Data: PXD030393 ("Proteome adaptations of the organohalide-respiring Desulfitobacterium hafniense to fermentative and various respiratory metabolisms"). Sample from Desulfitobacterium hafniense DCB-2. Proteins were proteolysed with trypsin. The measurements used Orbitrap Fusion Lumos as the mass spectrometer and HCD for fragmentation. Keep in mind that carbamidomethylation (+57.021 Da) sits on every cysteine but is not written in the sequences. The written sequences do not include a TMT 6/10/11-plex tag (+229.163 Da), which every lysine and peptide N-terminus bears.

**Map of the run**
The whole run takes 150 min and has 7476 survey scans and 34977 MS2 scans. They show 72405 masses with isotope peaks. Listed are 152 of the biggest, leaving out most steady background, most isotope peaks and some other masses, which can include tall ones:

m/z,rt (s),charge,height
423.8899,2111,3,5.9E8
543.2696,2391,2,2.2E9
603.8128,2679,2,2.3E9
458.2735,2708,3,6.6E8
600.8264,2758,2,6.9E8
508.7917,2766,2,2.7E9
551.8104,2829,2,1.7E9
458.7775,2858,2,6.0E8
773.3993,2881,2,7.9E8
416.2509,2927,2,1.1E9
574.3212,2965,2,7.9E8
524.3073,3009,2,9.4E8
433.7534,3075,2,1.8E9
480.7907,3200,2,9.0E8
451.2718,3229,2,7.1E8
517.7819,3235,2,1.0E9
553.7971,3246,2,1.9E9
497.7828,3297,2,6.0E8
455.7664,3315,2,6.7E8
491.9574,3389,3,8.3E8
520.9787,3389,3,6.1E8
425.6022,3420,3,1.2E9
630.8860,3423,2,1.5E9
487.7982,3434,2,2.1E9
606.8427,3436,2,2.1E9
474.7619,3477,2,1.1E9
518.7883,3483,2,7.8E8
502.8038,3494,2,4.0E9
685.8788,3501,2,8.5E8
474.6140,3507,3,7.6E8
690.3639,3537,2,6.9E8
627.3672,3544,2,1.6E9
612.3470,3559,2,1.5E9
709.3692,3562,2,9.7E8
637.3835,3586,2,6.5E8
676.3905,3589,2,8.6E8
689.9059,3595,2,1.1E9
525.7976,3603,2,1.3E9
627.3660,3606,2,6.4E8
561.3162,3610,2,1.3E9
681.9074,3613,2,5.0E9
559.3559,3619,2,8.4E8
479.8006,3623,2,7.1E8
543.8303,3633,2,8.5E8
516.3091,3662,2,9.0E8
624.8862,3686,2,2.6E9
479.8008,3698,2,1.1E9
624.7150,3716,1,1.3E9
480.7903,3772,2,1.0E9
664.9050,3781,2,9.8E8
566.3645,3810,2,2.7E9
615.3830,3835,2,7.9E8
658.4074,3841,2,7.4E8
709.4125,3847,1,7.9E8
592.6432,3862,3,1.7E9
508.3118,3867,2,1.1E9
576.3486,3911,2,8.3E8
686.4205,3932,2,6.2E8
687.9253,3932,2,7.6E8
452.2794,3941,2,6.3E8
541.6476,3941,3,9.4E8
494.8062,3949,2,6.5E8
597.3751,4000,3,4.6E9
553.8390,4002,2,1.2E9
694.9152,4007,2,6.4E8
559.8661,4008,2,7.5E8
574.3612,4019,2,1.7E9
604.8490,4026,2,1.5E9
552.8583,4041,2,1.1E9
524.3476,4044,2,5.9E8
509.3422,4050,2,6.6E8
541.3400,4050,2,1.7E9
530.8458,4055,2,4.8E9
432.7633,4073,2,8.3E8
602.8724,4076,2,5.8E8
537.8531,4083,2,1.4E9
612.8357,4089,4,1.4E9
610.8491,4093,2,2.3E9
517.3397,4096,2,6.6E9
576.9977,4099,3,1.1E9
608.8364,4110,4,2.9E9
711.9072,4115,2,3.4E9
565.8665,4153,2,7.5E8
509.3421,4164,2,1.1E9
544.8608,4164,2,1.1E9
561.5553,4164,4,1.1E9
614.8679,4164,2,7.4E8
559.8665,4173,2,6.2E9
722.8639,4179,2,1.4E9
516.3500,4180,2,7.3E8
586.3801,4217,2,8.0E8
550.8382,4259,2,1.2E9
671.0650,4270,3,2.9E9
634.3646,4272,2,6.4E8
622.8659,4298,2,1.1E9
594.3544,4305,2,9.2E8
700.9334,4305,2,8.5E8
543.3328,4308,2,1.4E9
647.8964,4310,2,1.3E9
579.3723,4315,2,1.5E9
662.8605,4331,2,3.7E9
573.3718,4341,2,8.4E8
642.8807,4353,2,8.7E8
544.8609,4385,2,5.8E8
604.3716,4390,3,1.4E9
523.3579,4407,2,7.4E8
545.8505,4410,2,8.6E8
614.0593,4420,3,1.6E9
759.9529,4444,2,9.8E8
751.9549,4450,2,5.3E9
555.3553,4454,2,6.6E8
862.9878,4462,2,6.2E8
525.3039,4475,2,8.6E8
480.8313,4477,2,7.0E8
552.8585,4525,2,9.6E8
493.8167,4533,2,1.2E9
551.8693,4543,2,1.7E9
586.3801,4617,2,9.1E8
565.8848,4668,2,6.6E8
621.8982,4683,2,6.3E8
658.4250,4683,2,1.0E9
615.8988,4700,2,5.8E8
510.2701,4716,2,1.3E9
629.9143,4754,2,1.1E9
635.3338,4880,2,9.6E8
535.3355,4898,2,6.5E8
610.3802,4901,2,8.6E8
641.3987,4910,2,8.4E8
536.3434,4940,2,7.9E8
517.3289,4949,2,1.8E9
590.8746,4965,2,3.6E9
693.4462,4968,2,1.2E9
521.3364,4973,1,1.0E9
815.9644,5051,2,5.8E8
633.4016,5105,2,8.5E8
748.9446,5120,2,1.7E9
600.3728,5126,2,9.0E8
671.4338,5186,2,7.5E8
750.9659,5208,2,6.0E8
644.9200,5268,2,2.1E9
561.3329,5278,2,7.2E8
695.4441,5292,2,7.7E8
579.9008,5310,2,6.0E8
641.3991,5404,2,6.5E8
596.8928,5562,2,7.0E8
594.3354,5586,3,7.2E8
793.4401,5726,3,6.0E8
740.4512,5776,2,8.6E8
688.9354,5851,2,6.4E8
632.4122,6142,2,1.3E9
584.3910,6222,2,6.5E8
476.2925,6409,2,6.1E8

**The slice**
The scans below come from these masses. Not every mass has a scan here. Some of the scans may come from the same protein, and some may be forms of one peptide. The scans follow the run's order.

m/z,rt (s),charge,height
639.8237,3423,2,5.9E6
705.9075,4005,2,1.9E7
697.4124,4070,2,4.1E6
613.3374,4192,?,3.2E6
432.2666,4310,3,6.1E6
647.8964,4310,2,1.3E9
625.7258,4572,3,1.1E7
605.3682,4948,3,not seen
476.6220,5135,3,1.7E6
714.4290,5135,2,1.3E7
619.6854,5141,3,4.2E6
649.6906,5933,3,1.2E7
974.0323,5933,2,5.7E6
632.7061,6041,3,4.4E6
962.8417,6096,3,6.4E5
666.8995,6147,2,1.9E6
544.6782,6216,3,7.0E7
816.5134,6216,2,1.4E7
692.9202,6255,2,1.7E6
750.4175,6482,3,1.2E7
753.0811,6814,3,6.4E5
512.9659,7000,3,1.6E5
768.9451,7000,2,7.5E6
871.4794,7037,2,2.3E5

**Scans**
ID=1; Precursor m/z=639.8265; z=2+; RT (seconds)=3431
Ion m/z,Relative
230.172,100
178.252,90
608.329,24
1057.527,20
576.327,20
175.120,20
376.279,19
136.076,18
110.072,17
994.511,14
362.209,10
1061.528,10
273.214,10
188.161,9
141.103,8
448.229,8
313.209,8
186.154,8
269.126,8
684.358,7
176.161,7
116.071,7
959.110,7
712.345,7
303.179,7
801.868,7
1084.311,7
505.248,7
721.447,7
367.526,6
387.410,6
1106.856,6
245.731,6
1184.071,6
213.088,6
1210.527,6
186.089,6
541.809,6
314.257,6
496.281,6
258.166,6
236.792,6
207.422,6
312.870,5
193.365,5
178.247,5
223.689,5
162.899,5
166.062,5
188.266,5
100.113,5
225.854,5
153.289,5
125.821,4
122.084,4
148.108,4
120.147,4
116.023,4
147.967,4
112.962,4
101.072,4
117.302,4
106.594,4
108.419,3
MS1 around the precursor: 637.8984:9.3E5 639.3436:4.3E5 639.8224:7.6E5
Call: unidentified

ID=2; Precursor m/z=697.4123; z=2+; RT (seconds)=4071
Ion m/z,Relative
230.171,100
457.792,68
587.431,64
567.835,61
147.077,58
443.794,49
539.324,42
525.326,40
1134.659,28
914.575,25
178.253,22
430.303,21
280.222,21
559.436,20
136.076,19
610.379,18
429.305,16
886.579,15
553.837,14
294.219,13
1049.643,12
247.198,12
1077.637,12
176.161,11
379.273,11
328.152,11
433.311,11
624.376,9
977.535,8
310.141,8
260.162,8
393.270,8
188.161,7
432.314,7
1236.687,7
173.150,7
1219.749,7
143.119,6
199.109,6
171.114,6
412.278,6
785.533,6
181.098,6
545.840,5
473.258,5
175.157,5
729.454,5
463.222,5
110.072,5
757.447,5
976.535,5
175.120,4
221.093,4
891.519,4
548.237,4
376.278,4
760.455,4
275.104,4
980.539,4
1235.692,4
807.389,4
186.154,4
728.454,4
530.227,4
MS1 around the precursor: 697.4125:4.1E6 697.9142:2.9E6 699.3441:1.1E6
Call: KPTEYGIQ
Probability: 0.98
Other candidates: none in contention
Protein: Small ribosomal subunit protein uS4 (rpsD, B8G1Z3)
Fragment assignments: {"230.171": "intact tag", "457.792": "b4++", "587.431": "b1", "567.835": "b6++", "147.077": "y1", "539.324": "b5++", "1134.659": "b6", "914.575": "b4", "559.436": "a1", "136.076": "immonium Y", "886.579": "a4", "1049.643": "a5", "1077.637": "b5", "328.152": "int(PTE)", "624.376": "b7++", "310.141": "int(PTE-H2O)", "260.162": "y2", "143.119": "int(GI-CO)", "199.109": "int(PT)", "171.114": "int(GI)", "785.533": "b3", "181.098": "int(PT-H2O)", "463.222": "y4-NH3", "221.093": "int(YG)", "548.237": "int(PTEYG)", "807.389": "y7"}

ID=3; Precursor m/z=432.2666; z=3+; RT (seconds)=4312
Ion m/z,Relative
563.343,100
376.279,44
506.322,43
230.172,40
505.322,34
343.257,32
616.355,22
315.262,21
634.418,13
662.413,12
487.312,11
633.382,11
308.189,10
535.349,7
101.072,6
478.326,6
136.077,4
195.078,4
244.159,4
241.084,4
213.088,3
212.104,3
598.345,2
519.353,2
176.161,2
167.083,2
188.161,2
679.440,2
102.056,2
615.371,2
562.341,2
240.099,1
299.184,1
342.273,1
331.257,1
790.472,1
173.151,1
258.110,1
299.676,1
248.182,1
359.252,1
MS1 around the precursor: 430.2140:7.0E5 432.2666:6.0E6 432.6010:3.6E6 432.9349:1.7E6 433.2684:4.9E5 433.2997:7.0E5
Call: IYGVQEK
Probability: 0.99
Other candidates: none in contention
Protein: Small ribosomal subunit protein uS4 (rpsD, B8G1Z3)
Fragment assignments: {"563.343": "b3", "376.279": "y1", "506.322": "b2", "230.172": "intact tag", "505.322": "y2", "343.257": "b1", "616.355": "y3-NH3", "315.262": "a1", "634.418": "a4", "662.413": "b4", "487.312": "y2-H2O", "633.382": "y3", "308.189": "y3-H2O++", "535.349": "a3", "101.072": "immonium Q", "478.326": "a2", "136.077": "immonium Y", "244.159": "y2-H2O++", "102.056": "immonium E", "615.371": "y3-H2O", "240.099": "int(QE-H2O)", "790.472": "b5", "258.110": "int(QE)", "359.252": "y1-NH3"}

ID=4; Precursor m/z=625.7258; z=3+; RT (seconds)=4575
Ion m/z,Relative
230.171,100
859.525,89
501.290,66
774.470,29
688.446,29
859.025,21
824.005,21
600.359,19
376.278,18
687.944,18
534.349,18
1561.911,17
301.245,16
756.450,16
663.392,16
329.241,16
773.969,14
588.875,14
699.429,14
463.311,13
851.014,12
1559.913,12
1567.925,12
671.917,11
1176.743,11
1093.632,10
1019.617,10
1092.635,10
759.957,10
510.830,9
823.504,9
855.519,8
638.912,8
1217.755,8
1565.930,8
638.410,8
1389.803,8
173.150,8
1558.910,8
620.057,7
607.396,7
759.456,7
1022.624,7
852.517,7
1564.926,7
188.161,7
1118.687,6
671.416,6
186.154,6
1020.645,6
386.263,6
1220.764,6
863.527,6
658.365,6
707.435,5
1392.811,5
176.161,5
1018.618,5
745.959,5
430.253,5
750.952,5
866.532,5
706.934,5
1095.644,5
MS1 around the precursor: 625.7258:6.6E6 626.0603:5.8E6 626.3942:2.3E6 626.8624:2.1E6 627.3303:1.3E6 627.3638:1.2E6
Call: VGDVVGVKEASK
Probability: 0.99
Other candidates: none in contention
Protein: Small ribosomal subunit protein uS4 (rpsD, B8G1Z3)
Fragment assignments: {"230.171": "intact tag", "501.290": "b3", "688.446": "y9++ 13C", "600.359": "b4", "376.278": "y1", "687.944": "y9++", "534.349": "y3", "301.245": "a1", "756.450": "b6", "663.392": "y4", "329.241": "b1", "773.969": "y11++", "588.875": "y7++", "699.429": "b5", "463.311": "y2", "1176.743": "y7", "510.830": "y5++", "855.519": "b7", "638.912": "y8++ 13C", "638.410": "y8++", "671.416": "b9++", "1020.645": "y5", "386.263": "b2", "707.435": "b10++ 13C", "706.934": "b10++"}

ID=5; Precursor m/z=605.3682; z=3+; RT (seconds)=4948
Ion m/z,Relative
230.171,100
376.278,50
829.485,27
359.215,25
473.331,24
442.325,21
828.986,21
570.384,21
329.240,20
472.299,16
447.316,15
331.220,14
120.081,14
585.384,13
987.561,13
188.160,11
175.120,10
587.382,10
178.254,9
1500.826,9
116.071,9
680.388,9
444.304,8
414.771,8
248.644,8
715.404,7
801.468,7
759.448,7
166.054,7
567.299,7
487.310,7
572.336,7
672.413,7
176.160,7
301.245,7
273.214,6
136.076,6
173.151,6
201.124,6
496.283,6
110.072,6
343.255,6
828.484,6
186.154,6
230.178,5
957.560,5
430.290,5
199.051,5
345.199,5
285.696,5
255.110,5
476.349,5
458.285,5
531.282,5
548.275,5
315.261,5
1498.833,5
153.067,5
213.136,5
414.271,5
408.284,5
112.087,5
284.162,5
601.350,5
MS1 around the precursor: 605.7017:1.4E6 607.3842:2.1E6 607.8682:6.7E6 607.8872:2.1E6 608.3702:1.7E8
Call: EILSSLDRTPPK
Probability: 0.99
Other candidates: none in contention
Protein: Small ribosomal subunit protein uS4 (rpsD, B8G1Z3)
Fragment assignments: {"230.171": "intact tag", "376.278": "y1", "359.215": "b1", "473.331": "y2", "570.384": "y3", "472.299": "b2", "331.220": "a1", "585.384": "b3", "987.561": "b7", "444.304": "a2", "759.448": "b5", "572.336": "b8++", "672.413": "b4", "285.696": "y3++", "414.271": "y5++", "112.087": "immonium R-NH3"}

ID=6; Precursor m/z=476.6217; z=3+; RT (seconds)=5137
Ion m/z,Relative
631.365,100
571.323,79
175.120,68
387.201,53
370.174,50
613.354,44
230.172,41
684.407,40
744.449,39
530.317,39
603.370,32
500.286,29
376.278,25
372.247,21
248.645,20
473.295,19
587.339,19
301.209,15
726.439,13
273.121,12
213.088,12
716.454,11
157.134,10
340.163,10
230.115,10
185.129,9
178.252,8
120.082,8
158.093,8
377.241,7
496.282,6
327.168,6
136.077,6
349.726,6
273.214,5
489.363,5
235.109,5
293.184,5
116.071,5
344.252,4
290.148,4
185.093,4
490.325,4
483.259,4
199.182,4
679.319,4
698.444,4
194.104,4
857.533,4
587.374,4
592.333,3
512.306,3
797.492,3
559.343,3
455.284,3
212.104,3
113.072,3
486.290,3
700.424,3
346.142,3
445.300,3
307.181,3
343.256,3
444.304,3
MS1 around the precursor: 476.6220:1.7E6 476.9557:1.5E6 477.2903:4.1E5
Call: AATGTIIALPDR
Probability: 0.99
Other candidates: none in contention
Protein: Small ribosomal subunit protein uS4 (rpsD, B8G1Z3)
Fragment assignments: {"631.365": "b5", "571.323": "y5", "175.120": "y1", "387.201": "y3", "370.174": "y3-NH3", "613.354": "b5-H2O", "230.172": "intact tag", "684.407": "y6", "744.449": "b6", "530.317": "b4", "603.370": "a5", "500.286": "y4", "372.247": "b2", "473.295": "b3", "301.209": "b1", "726.439": "b6-H2O", "273.121": "y2-NH3", "213.088": "int(PD)", "716.454": "a6", "157.134": "int(IA-CO)", "230.115": "int(ATG)", "185.129": "int(IA)", "158.093": "y1-NH3", "273.214": "a1", "344.252": "a2", "290.148": "y2", "185.093": "int(PD-CO)", "483.259": "y4-NH3", "194.104": "y3++", "857.533": "b7", "512.306": "b4-H2O", "797.492": "y7", "455.284": "b3-H2O", "212.104": "int(ATG-H2O)", "445.300": "a3"}

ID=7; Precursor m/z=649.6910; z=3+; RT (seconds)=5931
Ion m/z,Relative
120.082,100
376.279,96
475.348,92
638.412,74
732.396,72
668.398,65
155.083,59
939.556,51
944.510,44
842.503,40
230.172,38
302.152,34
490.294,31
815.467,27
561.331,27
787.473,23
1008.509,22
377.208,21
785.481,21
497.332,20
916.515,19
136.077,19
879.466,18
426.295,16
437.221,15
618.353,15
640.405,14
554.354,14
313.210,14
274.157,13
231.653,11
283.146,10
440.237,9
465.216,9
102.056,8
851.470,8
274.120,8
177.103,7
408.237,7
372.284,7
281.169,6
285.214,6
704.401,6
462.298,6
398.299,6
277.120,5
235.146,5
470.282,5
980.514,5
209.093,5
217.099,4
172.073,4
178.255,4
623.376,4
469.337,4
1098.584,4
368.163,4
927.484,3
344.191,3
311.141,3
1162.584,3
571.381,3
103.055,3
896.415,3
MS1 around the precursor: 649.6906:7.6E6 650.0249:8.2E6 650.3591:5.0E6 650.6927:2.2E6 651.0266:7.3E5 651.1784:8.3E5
Call: M[Oxidation]IAGNFEPGFYVK
Probability: 0.99
Other candidates: none in contention
Protein: 6-phosphogluconate dehydrogenase NAD-binding (Dhaf_1318, B8G256)
Fragment assignments: {"120.082": "immonium F", "376.279": "y1", "475.348": "y2", "638.412": "y3", "732.396": "b5", "668.398": "b5-CH4SO", "155.083": "int(PG)", "939.556": "y6", "944.510": "b7-CH4SO", "842.503": "y5", "230.172": "intact tag", "302.152": "int(PGF)", "490.294": "b2", "815.467": "b6-CH4SO", "561.331": "b3", "1008.509": "b7", "377.208": "b1", "785.481": "y4", "497.332": "b3-CH4SO", "136.077": "immonium Y", "879.466": "b6", "426.295": "b2-CH4SO", "618.353": "b4", "554.354": "b4-CH4SO", "283.146": "int(FY-CO)", "465.216": "int(PGFY)", "102.056": "immonium E", "851.470": "a6", "704.401": "a5", "462.298": "a2", "277.120": "int(FE)", "470.282": "y6++", "980.514": "a7", "172.073": "int(GN)", "1098.584": "b9-CH4SO", "368.163": "int(GFY)", "311.141": "int(FY)", "1162.584": "b9"}

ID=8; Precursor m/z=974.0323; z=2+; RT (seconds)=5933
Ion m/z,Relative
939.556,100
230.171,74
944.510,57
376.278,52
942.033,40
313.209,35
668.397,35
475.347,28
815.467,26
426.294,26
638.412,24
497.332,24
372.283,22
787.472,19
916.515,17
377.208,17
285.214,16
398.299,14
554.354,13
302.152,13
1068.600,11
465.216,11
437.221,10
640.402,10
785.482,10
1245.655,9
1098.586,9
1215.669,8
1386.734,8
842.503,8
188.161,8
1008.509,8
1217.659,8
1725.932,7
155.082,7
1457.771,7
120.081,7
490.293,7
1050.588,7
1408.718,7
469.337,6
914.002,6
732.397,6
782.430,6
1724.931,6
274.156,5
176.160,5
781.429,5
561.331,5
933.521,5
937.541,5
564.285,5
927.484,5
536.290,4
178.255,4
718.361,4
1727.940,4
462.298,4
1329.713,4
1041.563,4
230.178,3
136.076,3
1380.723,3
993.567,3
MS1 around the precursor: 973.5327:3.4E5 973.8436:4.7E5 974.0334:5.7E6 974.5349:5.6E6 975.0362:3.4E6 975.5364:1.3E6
Same neutral mass as scan 7, at another charge and at about the same time. Recurring here: scan 7's b5, b7, y1, y2, y3, y4, y5 and y6.
Call: M[Oxidation]IAGNFEPGFYVK
Probability: 0.99
Other candidates: none in contention
Protein: 6-phosphogluconate dehydrogenase NAD-binding (Dhaf_1318, B8G256)
Fragment assignments: {"939.556": "y6", "230.171": "intact tag", "944.510": "b7-CH4SO", "376.278": "y1", "942.033": "p-CH4SO++", "668.397": "b5-CH4SO", "475.347": "y2", "815.467": "b6-CH4SO", "426.294": "b2-CH4SO", "638.412": "y3", "497.332": "b3-CH4SO", "377.208": "b1", "554.354": "b4-CH4SO", "302.152": "int(PGF)", "1068.600": "y7", "465.216": "int(PGFY)", "785.482": "y4", "1245.655": "b10-CH4SO", "1098.586": "b9-CH4SO", "1215.669": "y8", "1386.734": "y10", "842.503": "y5", "1008.509": "b7", "1457.771": "y11", "120.081": "immonium F", "490.293": "b2", "1050.588": "y7-H2O", "1408.718": "b11-CH4SO", "732.397": "b5", "561.331": "b3", "564.285": "int(PGFYV)", "462.298": "a2", "1329.713": "y9", "1041.563": "b8-CH4SO", "136.076": "immonium Y"}

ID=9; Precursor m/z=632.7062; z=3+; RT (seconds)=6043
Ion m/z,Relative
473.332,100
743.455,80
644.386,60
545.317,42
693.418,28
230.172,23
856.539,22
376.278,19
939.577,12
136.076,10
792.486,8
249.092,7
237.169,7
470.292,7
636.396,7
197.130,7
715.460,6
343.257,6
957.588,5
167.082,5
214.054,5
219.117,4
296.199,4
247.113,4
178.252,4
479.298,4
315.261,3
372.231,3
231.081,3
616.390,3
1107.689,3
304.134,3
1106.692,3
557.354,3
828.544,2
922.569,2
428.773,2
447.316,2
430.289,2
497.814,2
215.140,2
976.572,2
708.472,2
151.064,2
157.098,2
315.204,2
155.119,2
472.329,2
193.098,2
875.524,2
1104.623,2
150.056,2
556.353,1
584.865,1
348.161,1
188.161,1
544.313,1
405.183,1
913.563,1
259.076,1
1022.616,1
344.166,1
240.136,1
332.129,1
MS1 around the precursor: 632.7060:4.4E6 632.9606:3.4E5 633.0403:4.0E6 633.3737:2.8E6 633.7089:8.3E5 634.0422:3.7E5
Call: LSDVVITM[Oxidation]VGYPK
Probability: 0.99
Other candidates: none in contention
Protein: 6-phosphogluconate dehydrogenase NAD-binding (Dhaf_1318, B8G256)
Fragment assignments: {"473.332": "y2", "743.455": "b5", "644.386": "b4", "545.317": "b3", "693.418": "y4", "230.172": "intact tag", "856.539": "b6", "376.278": "y1", "939.577": "b7-H2O", "136.076": "immonium Y", "792.486": "y5", "249.092": "int(TM[Oxidation])", "237.169": "y2++", "636.396": "y3", "197.130": "int(IT-H2O)", "715.460": "a5", "343.257": "b1", "957.588": "b7", "219.117": "int(M[Oxidation]V-CO)", "247.113": "int(M[Oxidation]V)", "315.261": "a1", "231.081": "int(TM[Oxidation]-H2O)", "616.390": "a4", "304.134": "int(M[Oxidation]VG)", "828.544": "a6", "430.289": "b2", "215.140": "int(IT)", "976.572": "y7-CH4SO", "157.098": "int(VG)", "875.524": "y6-CH4SO", "1104.623": "b8", "348.161": "int(TM[Oxidation]V)", "405.183": "int(TM[Oxidation]VG)"}

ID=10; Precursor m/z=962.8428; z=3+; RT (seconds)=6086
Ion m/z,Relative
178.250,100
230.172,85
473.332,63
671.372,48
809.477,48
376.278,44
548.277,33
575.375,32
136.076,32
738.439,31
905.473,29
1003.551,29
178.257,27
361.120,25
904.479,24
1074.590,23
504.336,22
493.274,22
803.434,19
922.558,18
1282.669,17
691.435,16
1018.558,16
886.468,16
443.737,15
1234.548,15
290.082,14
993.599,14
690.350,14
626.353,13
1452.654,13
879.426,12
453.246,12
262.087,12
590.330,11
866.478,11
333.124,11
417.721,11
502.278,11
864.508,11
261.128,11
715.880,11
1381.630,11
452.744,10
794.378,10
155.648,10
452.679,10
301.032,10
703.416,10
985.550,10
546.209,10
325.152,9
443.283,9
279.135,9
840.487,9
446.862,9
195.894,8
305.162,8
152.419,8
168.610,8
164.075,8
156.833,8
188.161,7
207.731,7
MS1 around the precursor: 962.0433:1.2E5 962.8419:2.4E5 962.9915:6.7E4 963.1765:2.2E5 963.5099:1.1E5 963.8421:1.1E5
Call: M[Oxidation]ANQITVAGGM[Oxidation]IGVCEAIAYAQK
Probability: 0.99
Other candidates: none in contention
Protein: 6-phosphogluconate dehydrogenase NAD-binding (Dhaf_1318, B8G256)
Fragment assignments: {"230.172": "intact tag", "809.477": "y5", "376.278": "y1", "575.375": "y3", "136.076": "immonium Y", "738.439": "y4", "1003.551": "b7", "361.120": "int(CEA)", "904.479": "b6", "1074.590": "b8", "504.336": "y2", "803.434": "b5", "922.558": "y6", "1282.669": "y9", "886.468": "b6-H2O", "993.599": "y7", "690.350": "b4", "626.353": "b4-CH4SO", "262.087": "int(GGM[Oxidation])", "333.124": "int(AGGM[Oxidation])", "840.487": "b6-CH4SO"}

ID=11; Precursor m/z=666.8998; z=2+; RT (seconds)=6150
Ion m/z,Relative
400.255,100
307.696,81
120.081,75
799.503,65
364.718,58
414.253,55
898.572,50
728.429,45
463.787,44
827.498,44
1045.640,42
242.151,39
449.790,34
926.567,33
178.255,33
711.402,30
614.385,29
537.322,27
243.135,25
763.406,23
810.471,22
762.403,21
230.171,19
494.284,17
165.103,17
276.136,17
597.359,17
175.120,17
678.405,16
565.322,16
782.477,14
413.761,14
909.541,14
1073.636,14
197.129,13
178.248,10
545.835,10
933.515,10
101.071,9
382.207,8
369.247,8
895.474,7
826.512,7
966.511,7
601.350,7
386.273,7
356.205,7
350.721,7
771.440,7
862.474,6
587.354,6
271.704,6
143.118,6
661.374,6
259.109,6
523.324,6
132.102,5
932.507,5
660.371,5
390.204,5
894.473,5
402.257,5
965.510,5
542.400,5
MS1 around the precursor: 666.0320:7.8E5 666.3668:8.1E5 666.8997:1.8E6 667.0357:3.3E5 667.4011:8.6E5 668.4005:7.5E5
Call: RLDNVVFQL
Probability: 0.99
Other candidates: none in contention
Protein: Small ribosomal subunit protein uS4 (rpsD, B8G1Z3)
Fragment assignments: {"120.081": "immonium F", "799.503": "a5", "364.718": "b4++", "414.253": "b5++", "898.572": "a6", "728.429": "b4", "463.787": "b6++", "827.498": "b5", "1045.640": "a7", "242.151": "y2-H2O", "926.567": "b6", "711.402": "b4-NH3", "614.385": "b3", "537.322": "b7++", "243.135": "y2-NH3", "810.471": "b5-NH3", "230.171": "intact tag", "276.136": "int(FQ)", "597.359": "b3-NH3", "909.541": "b6-NH3", "1073.636": "b7", "101.071": "immonium Q", "601.350": "b8++", "386.273": "b1", "356.205": "b4-NH3++", "132.102": "y1", "390.204": "y3-NH3"}

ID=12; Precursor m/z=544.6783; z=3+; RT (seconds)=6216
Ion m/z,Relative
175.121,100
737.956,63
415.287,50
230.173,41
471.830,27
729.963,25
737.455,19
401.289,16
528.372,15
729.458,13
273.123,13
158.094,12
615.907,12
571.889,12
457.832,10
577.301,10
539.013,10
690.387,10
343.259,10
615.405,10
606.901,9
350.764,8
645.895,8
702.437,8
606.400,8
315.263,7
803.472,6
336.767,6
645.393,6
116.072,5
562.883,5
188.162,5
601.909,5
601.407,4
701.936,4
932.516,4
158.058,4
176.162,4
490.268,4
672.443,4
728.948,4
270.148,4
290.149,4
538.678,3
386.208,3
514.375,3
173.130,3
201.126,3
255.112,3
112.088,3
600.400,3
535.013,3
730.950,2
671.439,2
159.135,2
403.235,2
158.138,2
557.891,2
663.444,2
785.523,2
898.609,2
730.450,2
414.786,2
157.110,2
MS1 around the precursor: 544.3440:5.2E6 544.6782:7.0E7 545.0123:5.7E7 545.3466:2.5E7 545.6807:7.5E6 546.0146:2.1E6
Call: LKEILSSLDR
Probability: 0.99
Other candidates: none in contention
Protein: Small ribosomal subunit protein uS4 (rpsD, B8G1Z3)
Fragment assignments: {"175.121": "y1", "415.287": "b3++", "230.173": "intact tag", "471.830": "b4++", "528.372": "b5++", "729.458": "b9++", "273.123": "y2-NH3", "158.094": "y1-NH3", "615.907": "b7++ 13C", "571.889": "b6++", "577.301": "y5", "690.387": "y6", "343.259": "b1", "615.405": "b7++", "606.901": "b7-H2O++ 13C", "350.764": "b2++", "645.895": "y9++ 13C", "606.400": "b7-H2O++", "315.263": "a1", "803.472": "y7", "645.393": "y9++", "562.883": "b6-H2O++", "932.516": "y8", "490.268": "y4", "290.149": "y2", "538.678": "p-H2O+++", "386.208": "y3-NH3", "173.130": "int(LS-CO)", "201.126": "int(LS)", "112.088": "immonium R-NH3", "600.400": "int(KEI)", "403.235": "y3", "157.110": "y1-H2O"}

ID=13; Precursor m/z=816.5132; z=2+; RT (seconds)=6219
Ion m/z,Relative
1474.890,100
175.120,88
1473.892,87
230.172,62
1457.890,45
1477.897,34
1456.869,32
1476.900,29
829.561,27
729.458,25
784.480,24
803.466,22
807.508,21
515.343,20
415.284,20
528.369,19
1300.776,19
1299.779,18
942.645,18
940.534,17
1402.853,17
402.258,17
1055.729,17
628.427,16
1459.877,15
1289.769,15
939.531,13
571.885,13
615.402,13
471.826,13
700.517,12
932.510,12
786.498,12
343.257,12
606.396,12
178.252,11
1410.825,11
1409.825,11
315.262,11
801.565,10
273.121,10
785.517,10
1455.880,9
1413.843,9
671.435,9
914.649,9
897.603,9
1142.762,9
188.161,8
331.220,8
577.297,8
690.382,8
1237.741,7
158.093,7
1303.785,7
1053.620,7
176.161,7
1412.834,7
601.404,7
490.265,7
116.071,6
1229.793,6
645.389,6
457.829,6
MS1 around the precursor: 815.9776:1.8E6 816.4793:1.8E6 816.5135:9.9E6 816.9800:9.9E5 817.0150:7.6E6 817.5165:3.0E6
Same neutral mass as scan 12, at another charge and at about the same time. The peaks in common include that scan's b9++, y1, y4, y5, y6, y7, y8 and y9++.
Call: LKEILSSLDR
Probability: 0.99
Other candidates: none in contention
Protein: Small ribosomal subunit protein uS4 (rpsD, B8G1Z3)
Fragment assignments: {"175.120": "y1", "230.172": "intact tag", "829.561": "b3", "729.458": "b9++", "803.466": "y7", "807.508": "p-H2O++", "528.369": "b5++", "942.645": "b4", "1055.729": "b5", "1289.769": "y9", "571.885": "b6++", "615.402": "b7++", "700.517": "b2", "932.510": "y8", "343.257": "b1", "606.396": "b7-H2O++", "315.262": "a1", "801.565": "a3", "273.121": "y2-NH3", "914.649": "a4", "1142.762": "b6", "577.297": "y5", "690.382": "y6", "158.093": "y1-NH3", "490.265": "y4", "1229.793": "b7", "645.389": "y9++"}

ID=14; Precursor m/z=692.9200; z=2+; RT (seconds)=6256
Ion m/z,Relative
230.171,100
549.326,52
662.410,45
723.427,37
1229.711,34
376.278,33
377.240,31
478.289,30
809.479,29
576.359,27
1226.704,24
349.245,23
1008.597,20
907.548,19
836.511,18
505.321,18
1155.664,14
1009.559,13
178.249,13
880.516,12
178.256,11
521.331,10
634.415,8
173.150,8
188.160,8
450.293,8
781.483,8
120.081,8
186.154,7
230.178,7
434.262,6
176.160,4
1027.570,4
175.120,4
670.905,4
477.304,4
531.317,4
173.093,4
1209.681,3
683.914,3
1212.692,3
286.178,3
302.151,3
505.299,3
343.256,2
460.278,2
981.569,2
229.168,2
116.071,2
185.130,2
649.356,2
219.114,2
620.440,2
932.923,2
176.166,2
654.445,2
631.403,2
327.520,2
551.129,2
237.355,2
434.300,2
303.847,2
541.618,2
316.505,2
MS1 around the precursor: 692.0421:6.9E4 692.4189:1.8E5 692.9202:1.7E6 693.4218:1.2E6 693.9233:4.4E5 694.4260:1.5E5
Call: FTALFAEK
Probability: 0.99
Other candidates: none in contention
Protein: Aldehyde Dehydrogenase (Dhaf_2634, B8FW48)
Fragment assignments: {"230.171": "intact tag", "549.326": "b3", "662.410": "b4", "723.427": "y4", "376.278": "y1", "377.240": "b1", "478.289": "b2", "809.479": "b5", "576.359": "y3", "349.245": "a1", "1008.597": "y7", "907.548": "y6", "836.511": "y5", "505.321": "y2", "1009.559": "b7", "880.516": "b6", "521.331": "a3", "634.415": "a4", "450.293": "a2", "781.483": "a5", "120.081": "immonium F", "531.317": "b3-H2O", "173.093": "int(TA)", "683.914": "p-H2O++", "286.178": "int(TAL)", "460.278": "b2-H2O", "981.569": "a7", "185.130": "int(AL)", "219.114": "int(FA)"}

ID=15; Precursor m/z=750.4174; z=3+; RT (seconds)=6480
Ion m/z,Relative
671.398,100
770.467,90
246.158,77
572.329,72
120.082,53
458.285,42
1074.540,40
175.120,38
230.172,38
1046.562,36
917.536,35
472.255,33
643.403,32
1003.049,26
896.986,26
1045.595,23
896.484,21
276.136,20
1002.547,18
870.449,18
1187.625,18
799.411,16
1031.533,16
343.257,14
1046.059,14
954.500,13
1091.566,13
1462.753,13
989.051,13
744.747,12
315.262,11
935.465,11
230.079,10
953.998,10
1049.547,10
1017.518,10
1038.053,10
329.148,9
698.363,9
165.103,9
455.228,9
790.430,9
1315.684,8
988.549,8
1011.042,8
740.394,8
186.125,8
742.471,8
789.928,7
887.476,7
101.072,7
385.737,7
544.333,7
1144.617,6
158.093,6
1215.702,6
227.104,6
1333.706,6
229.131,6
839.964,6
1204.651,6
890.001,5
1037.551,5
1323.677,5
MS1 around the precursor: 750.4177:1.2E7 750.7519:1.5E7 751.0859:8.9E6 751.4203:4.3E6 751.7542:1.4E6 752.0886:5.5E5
Call: LDNVVFQLGFATSRPEAR
Probability: 0.99
Other candidates: none in contention
Protein: Small ribosomal subunit protein uS4 (rpsD, B8G1Z3)
Fragment assignments: {"671.398": "b4", "770.467": "b5", "246.158": "y2", "572.329": "b3", "120.082": "immonium F", "458.285": "b2", "1074.540": "y10-NH3", "175.120": "y1", "230.172": "intact tag", "917.536": "b6", "472.255": "y4", "643.403": "a4", "1003.049": "b16++ 13C", "896.986": "y16++ 13C", "1045.595": "b7", "896.484": "y16++", "276.136": "int(FQ)", "1002.547": "b16++", "870.449": "y8-NH3", "1187.625": "y11-NH3", "799.411": "y7-NH3", "343.257": "b1", "954.500": "y17++ 13C", "1091.566": "y10", "1462.753": "y13-NH3", "744.747": "p-NH3+++", "315.262": "a1", "230.079": "int(DN)", "953.998": "y17++", "1017.518": "y9-NH3", "329.148": "int(DNV)", "698.363": "y6-NH3", "455.228": "y4-NH3", "790.430": "y14++ 13C", "1315.684": "y12-NH3", "740.394": "y13++", "742.471": "a5", "789.928": "y14++", "887.476": "y8", "101.072": "immonium Q", "544.333": "a3", "158.093": "y1-NH3", "1215.702": "b9", "227.104": "int(PE)", "229.131": "y2-NH3", "1204.651": "y11"}

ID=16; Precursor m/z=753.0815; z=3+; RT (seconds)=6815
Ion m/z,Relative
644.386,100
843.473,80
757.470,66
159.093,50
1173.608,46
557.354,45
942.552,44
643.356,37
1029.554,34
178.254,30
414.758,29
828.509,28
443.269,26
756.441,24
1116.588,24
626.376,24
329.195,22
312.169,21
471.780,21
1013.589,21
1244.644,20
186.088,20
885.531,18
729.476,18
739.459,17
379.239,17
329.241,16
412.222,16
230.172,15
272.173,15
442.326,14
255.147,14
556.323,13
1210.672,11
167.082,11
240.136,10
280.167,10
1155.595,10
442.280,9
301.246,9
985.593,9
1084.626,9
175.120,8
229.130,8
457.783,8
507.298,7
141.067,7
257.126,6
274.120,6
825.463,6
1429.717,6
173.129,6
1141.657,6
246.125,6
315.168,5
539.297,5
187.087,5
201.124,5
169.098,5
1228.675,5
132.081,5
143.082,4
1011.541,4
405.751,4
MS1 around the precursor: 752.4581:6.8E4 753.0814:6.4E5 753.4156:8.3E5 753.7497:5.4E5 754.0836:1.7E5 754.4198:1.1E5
Call: VLDSIAGGAAGSWSLSNLGPR
Probability: 0.99
Other candidates: none in contention
Protein: 6-phosphogluconate dehydrogenase NAD-binding (Dhaf_1318, B8G256)
Fragment assignments: {"644.386": "b4", "843.473": "y8", "757.470": "b5", "159.093": "immonium W", "1173.608": "y11", "557.354": "b3", "942.552": "b8", "643.356": "y6", "1029.554": "y9", "828.509": "b6", "756.441": "y7", "1116.588": "y10", "626.376": "b4-H2O", "329.195": "y3", "312.169": "y3-NH3", "1013.589": "b9", "1244.644": "y12", "186.088": "int(AGG)", "885.531": "b7", "729.476": "a5", "739.459": "b5-H2O", "329.241": "b1", "230.172": "intact tag", "272.173": "y2", "442.326": "b2", "255.147": "y2-NH3", "556.323": "y5", "1210.672": "b12-H2O", "1155.595": "y11-H2O", "442.280": "y4", "301.246": "a1", "985.593": "a9", "1084.626": "b10", "175.120": "y1", "257.126": "int(AGGA)", "274.120": "int(SW)", "825.463": "y8-H2O", "1429.717": "y15", "173.129": "int(SI-CO)", "1141.657": "b11", "246.125": "int(SW-CO)", "315.168": "int(LSN)", "539.297": "y5-NH3", "201.124": "int(SI)", "1228.675": "b12", "143.082": "int(AA)", "1011.541": "y9-H2O"}

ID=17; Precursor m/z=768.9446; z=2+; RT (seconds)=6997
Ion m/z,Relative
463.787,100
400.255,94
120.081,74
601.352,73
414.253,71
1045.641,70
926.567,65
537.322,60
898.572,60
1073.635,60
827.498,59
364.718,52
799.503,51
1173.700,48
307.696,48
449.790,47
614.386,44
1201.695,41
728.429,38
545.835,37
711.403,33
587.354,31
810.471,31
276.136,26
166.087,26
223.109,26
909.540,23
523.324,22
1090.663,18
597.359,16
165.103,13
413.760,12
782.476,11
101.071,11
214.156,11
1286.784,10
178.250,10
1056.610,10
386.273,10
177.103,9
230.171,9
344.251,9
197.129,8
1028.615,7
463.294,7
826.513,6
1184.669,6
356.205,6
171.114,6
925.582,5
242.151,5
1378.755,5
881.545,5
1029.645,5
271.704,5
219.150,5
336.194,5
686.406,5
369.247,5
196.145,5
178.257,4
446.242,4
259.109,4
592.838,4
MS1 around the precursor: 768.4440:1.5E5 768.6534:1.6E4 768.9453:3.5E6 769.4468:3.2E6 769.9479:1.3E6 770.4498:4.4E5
Relative to scan 11, this peptide measures about 204.09 Da heavier. Shared peaks include scan 11's b4, b5, b5++, b6, b6++, b7, b7++ and b8++. Shifted by that mass: that scan's y1 to 336.194 (y3 here).
Call: RLDNVVFQLGF
Probability: 0.99
Other candidates: none in contention
Protein: Small ribosomal subunit protein uS4 (rpsD, B8G1Z3)
Fragment assignments: {"463.787": "b6++", "120.081": "immonium F", "601.352": "b8++", "414.253": "b5++", "1045.641": "a7", "926.567": "b6", "537.322": "b7++", "898.572": "a6", "1073.635": "b7", "827.498": "b5", "799.503": "a5", "1173.700": "a8", "614.386": "b3", "1201.695": "b8", "728.429": "b4", "711.403": "b4-NH3", "810.471": "b5-NH3", "276.136": "int(FQ)", "166.087": "y1", "223.109": "y2", "909.540": "b6-NH3", "597.359": "b3-NH3", "101.071": "immonium Q", "214.156": "int(QL-CO)", "1056.610": "b7-NH3", "386.273": "b1", "230.171": "intact tag", "1184.669": "b8-NH3", "171.114": "int(LG)", "242.151": "int(QL)", "336.194": "y3", "686.406": "b10++", "446.242": "y4-H2O", "592.838": "b8-NH3++"}

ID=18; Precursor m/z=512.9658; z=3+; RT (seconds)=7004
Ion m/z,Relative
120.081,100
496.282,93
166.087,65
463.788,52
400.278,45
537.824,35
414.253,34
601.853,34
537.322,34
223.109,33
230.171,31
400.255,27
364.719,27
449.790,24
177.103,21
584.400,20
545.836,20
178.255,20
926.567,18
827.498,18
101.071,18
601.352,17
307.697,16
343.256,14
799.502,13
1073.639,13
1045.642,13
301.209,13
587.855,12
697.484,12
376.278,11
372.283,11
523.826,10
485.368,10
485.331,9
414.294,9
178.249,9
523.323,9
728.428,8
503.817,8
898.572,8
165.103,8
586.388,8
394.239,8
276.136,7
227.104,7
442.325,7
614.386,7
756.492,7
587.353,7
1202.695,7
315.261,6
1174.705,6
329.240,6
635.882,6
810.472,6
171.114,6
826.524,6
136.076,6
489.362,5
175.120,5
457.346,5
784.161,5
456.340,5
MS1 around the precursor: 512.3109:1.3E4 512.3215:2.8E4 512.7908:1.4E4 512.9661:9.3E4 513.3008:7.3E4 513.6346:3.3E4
The same neutral mass as scan 17, in a different charge state and at about the same time. Shared peaks include that scan's b5++, b6, b6++, b7, b7++, b8++, y1 and y2.
Call: RLDNVVFQLGF
Probability: 0.99
Other candidates: none in contention
Protein: Small ribosomal subunit protein uS4 (rpsD, B8G1Z3)
Fragment assignments: {"120.081": "immonium F", "166.087": "y1", "463.788": "b6++", "537.824": "b7++ 13C", "414.253": "b5++", "537.322": "b7++", "223.109": "y2", "230.171": "intact tag", "364.719": "b4++", "926.567": "b6", "827.498": "b5", "101.071": "immonium Q", "601.352": "b8++", "307.697": "b3++", "799.502": "a5", "1073.639": "b7", "1045.642": "a7", "728.428": "b4", "898.572": "a6", "586.388": "a3", "276.136": "int(FQ)", "614.386": "b3", "810.472": "b5-NH3", "171.114": "int(LG)"}

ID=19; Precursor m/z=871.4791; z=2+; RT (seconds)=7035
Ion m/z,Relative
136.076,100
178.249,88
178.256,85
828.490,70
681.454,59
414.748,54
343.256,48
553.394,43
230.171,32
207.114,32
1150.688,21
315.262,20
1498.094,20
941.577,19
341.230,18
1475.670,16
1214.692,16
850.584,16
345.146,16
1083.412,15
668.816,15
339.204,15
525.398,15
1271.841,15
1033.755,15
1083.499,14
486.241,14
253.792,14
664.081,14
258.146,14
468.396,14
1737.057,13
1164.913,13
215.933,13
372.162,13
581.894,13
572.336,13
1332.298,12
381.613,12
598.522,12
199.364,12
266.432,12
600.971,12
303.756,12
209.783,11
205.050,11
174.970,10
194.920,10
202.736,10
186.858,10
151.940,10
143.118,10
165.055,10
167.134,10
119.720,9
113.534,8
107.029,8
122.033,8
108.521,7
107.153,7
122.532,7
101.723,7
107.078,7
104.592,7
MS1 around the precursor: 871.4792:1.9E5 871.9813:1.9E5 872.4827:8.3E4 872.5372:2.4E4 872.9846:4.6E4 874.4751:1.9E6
Call: LPIQM[Oxidation]IQSGIAYY
Probability: 0.99
Other candidates: none in contention
Protein: GTP cyclohydrolase 1 type 2 homolog (Dhaf_4214, B8FTX9)
Fragment assignments: {"136.076": "immonium Y", "828.490": "b5", "681.454": "b4", "343.256": "b1", "553.394": "b3", "230.171": "intact tag", "315.262": "a1", "941.577": "b6", "345.146": "y2", "339.204": "int(PIQ)", "525.398": "a3", "486.241": "int(PIQM[Oxidation])", "258.146": "int(SGI)"}

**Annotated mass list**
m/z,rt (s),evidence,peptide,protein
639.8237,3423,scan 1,unlabelled,-
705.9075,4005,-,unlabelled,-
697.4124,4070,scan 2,KPTEYGIQ,rpsD
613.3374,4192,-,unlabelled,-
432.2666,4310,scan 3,IYGVQEK,rpsD
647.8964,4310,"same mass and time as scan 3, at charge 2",IYGVQEK,rpsD
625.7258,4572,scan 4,VGDVVGVKEASK,rpsD
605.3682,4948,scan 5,EILSSLDRTPPK,rpsD
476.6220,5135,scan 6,AATGTIIALPDR,rpsD
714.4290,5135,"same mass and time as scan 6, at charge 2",AATGTIIALPDR,rpsD
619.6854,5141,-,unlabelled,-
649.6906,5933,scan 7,M[Oxidation]IAGNFEPGFYVK,6-phosphogluconate dehydrogenase NAD-binding (B8G256)
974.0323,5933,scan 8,M[Oxidation]IAGNFEPGFYVK,6-phosphogluconate dehydrogenase NAD-binding (B8G256)
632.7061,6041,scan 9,LSDVVITM[Oxidation]VGYPK,6-phosphogluconate dehydrogenase NAD-binding (B8G256)
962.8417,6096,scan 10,M[Oxidation]ANQITVAGGM[Oxidation]IGVCEAIAYAQK,6-phosphogluconate dehydrogenase NAD-binding (B8G256)
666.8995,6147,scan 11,RLDNVVFQL,rpsD
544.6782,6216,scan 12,LKEILSSLDR,rpsD
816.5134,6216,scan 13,LKEILSSLDR,rpsD
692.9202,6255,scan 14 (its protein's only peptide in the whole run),FTALFAEK,Aldehyde Dehydrogenase (B8FW48) (rests on one peptide)
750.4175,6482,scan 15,LDNVVFQLGFATSRPEAR,rpsD
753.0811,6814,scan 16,VLDSIAGGAAGSWSLSNLGPR,6-phosphogluconate dehydrogenase NAD-binding (B8G256)
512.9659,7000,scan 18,RLDNVVFQLGF,rpsD
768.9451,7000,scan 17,RLDNVVFQLGF,rpsD
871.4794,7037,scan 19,LPIQM[Oxidation]IQSGIAYY,GTP cyclohydrolase 1 type 2 homolog (B8FTX9)

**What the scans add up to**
- Scans 2, 3, 4, 5, 6, 11, 12, 13, 15, 17 and 18: 9 peptides of Small ribosomal subunit protein uS4 (rpsD, B8G1Z3). These scans cover residues 50-57, 67-73, 100-118, 142-153, 158-171 and 179-190 of its 208 residues.
- Scans 7, 8, 9, 10 and 16: 4 peptides of 6-phosphogluconate dehydrogenase NAD-binding (Dhaf_1318, B8G256). These scans cover residues 61-73, 176-198 and 206-239 of its 291 residues.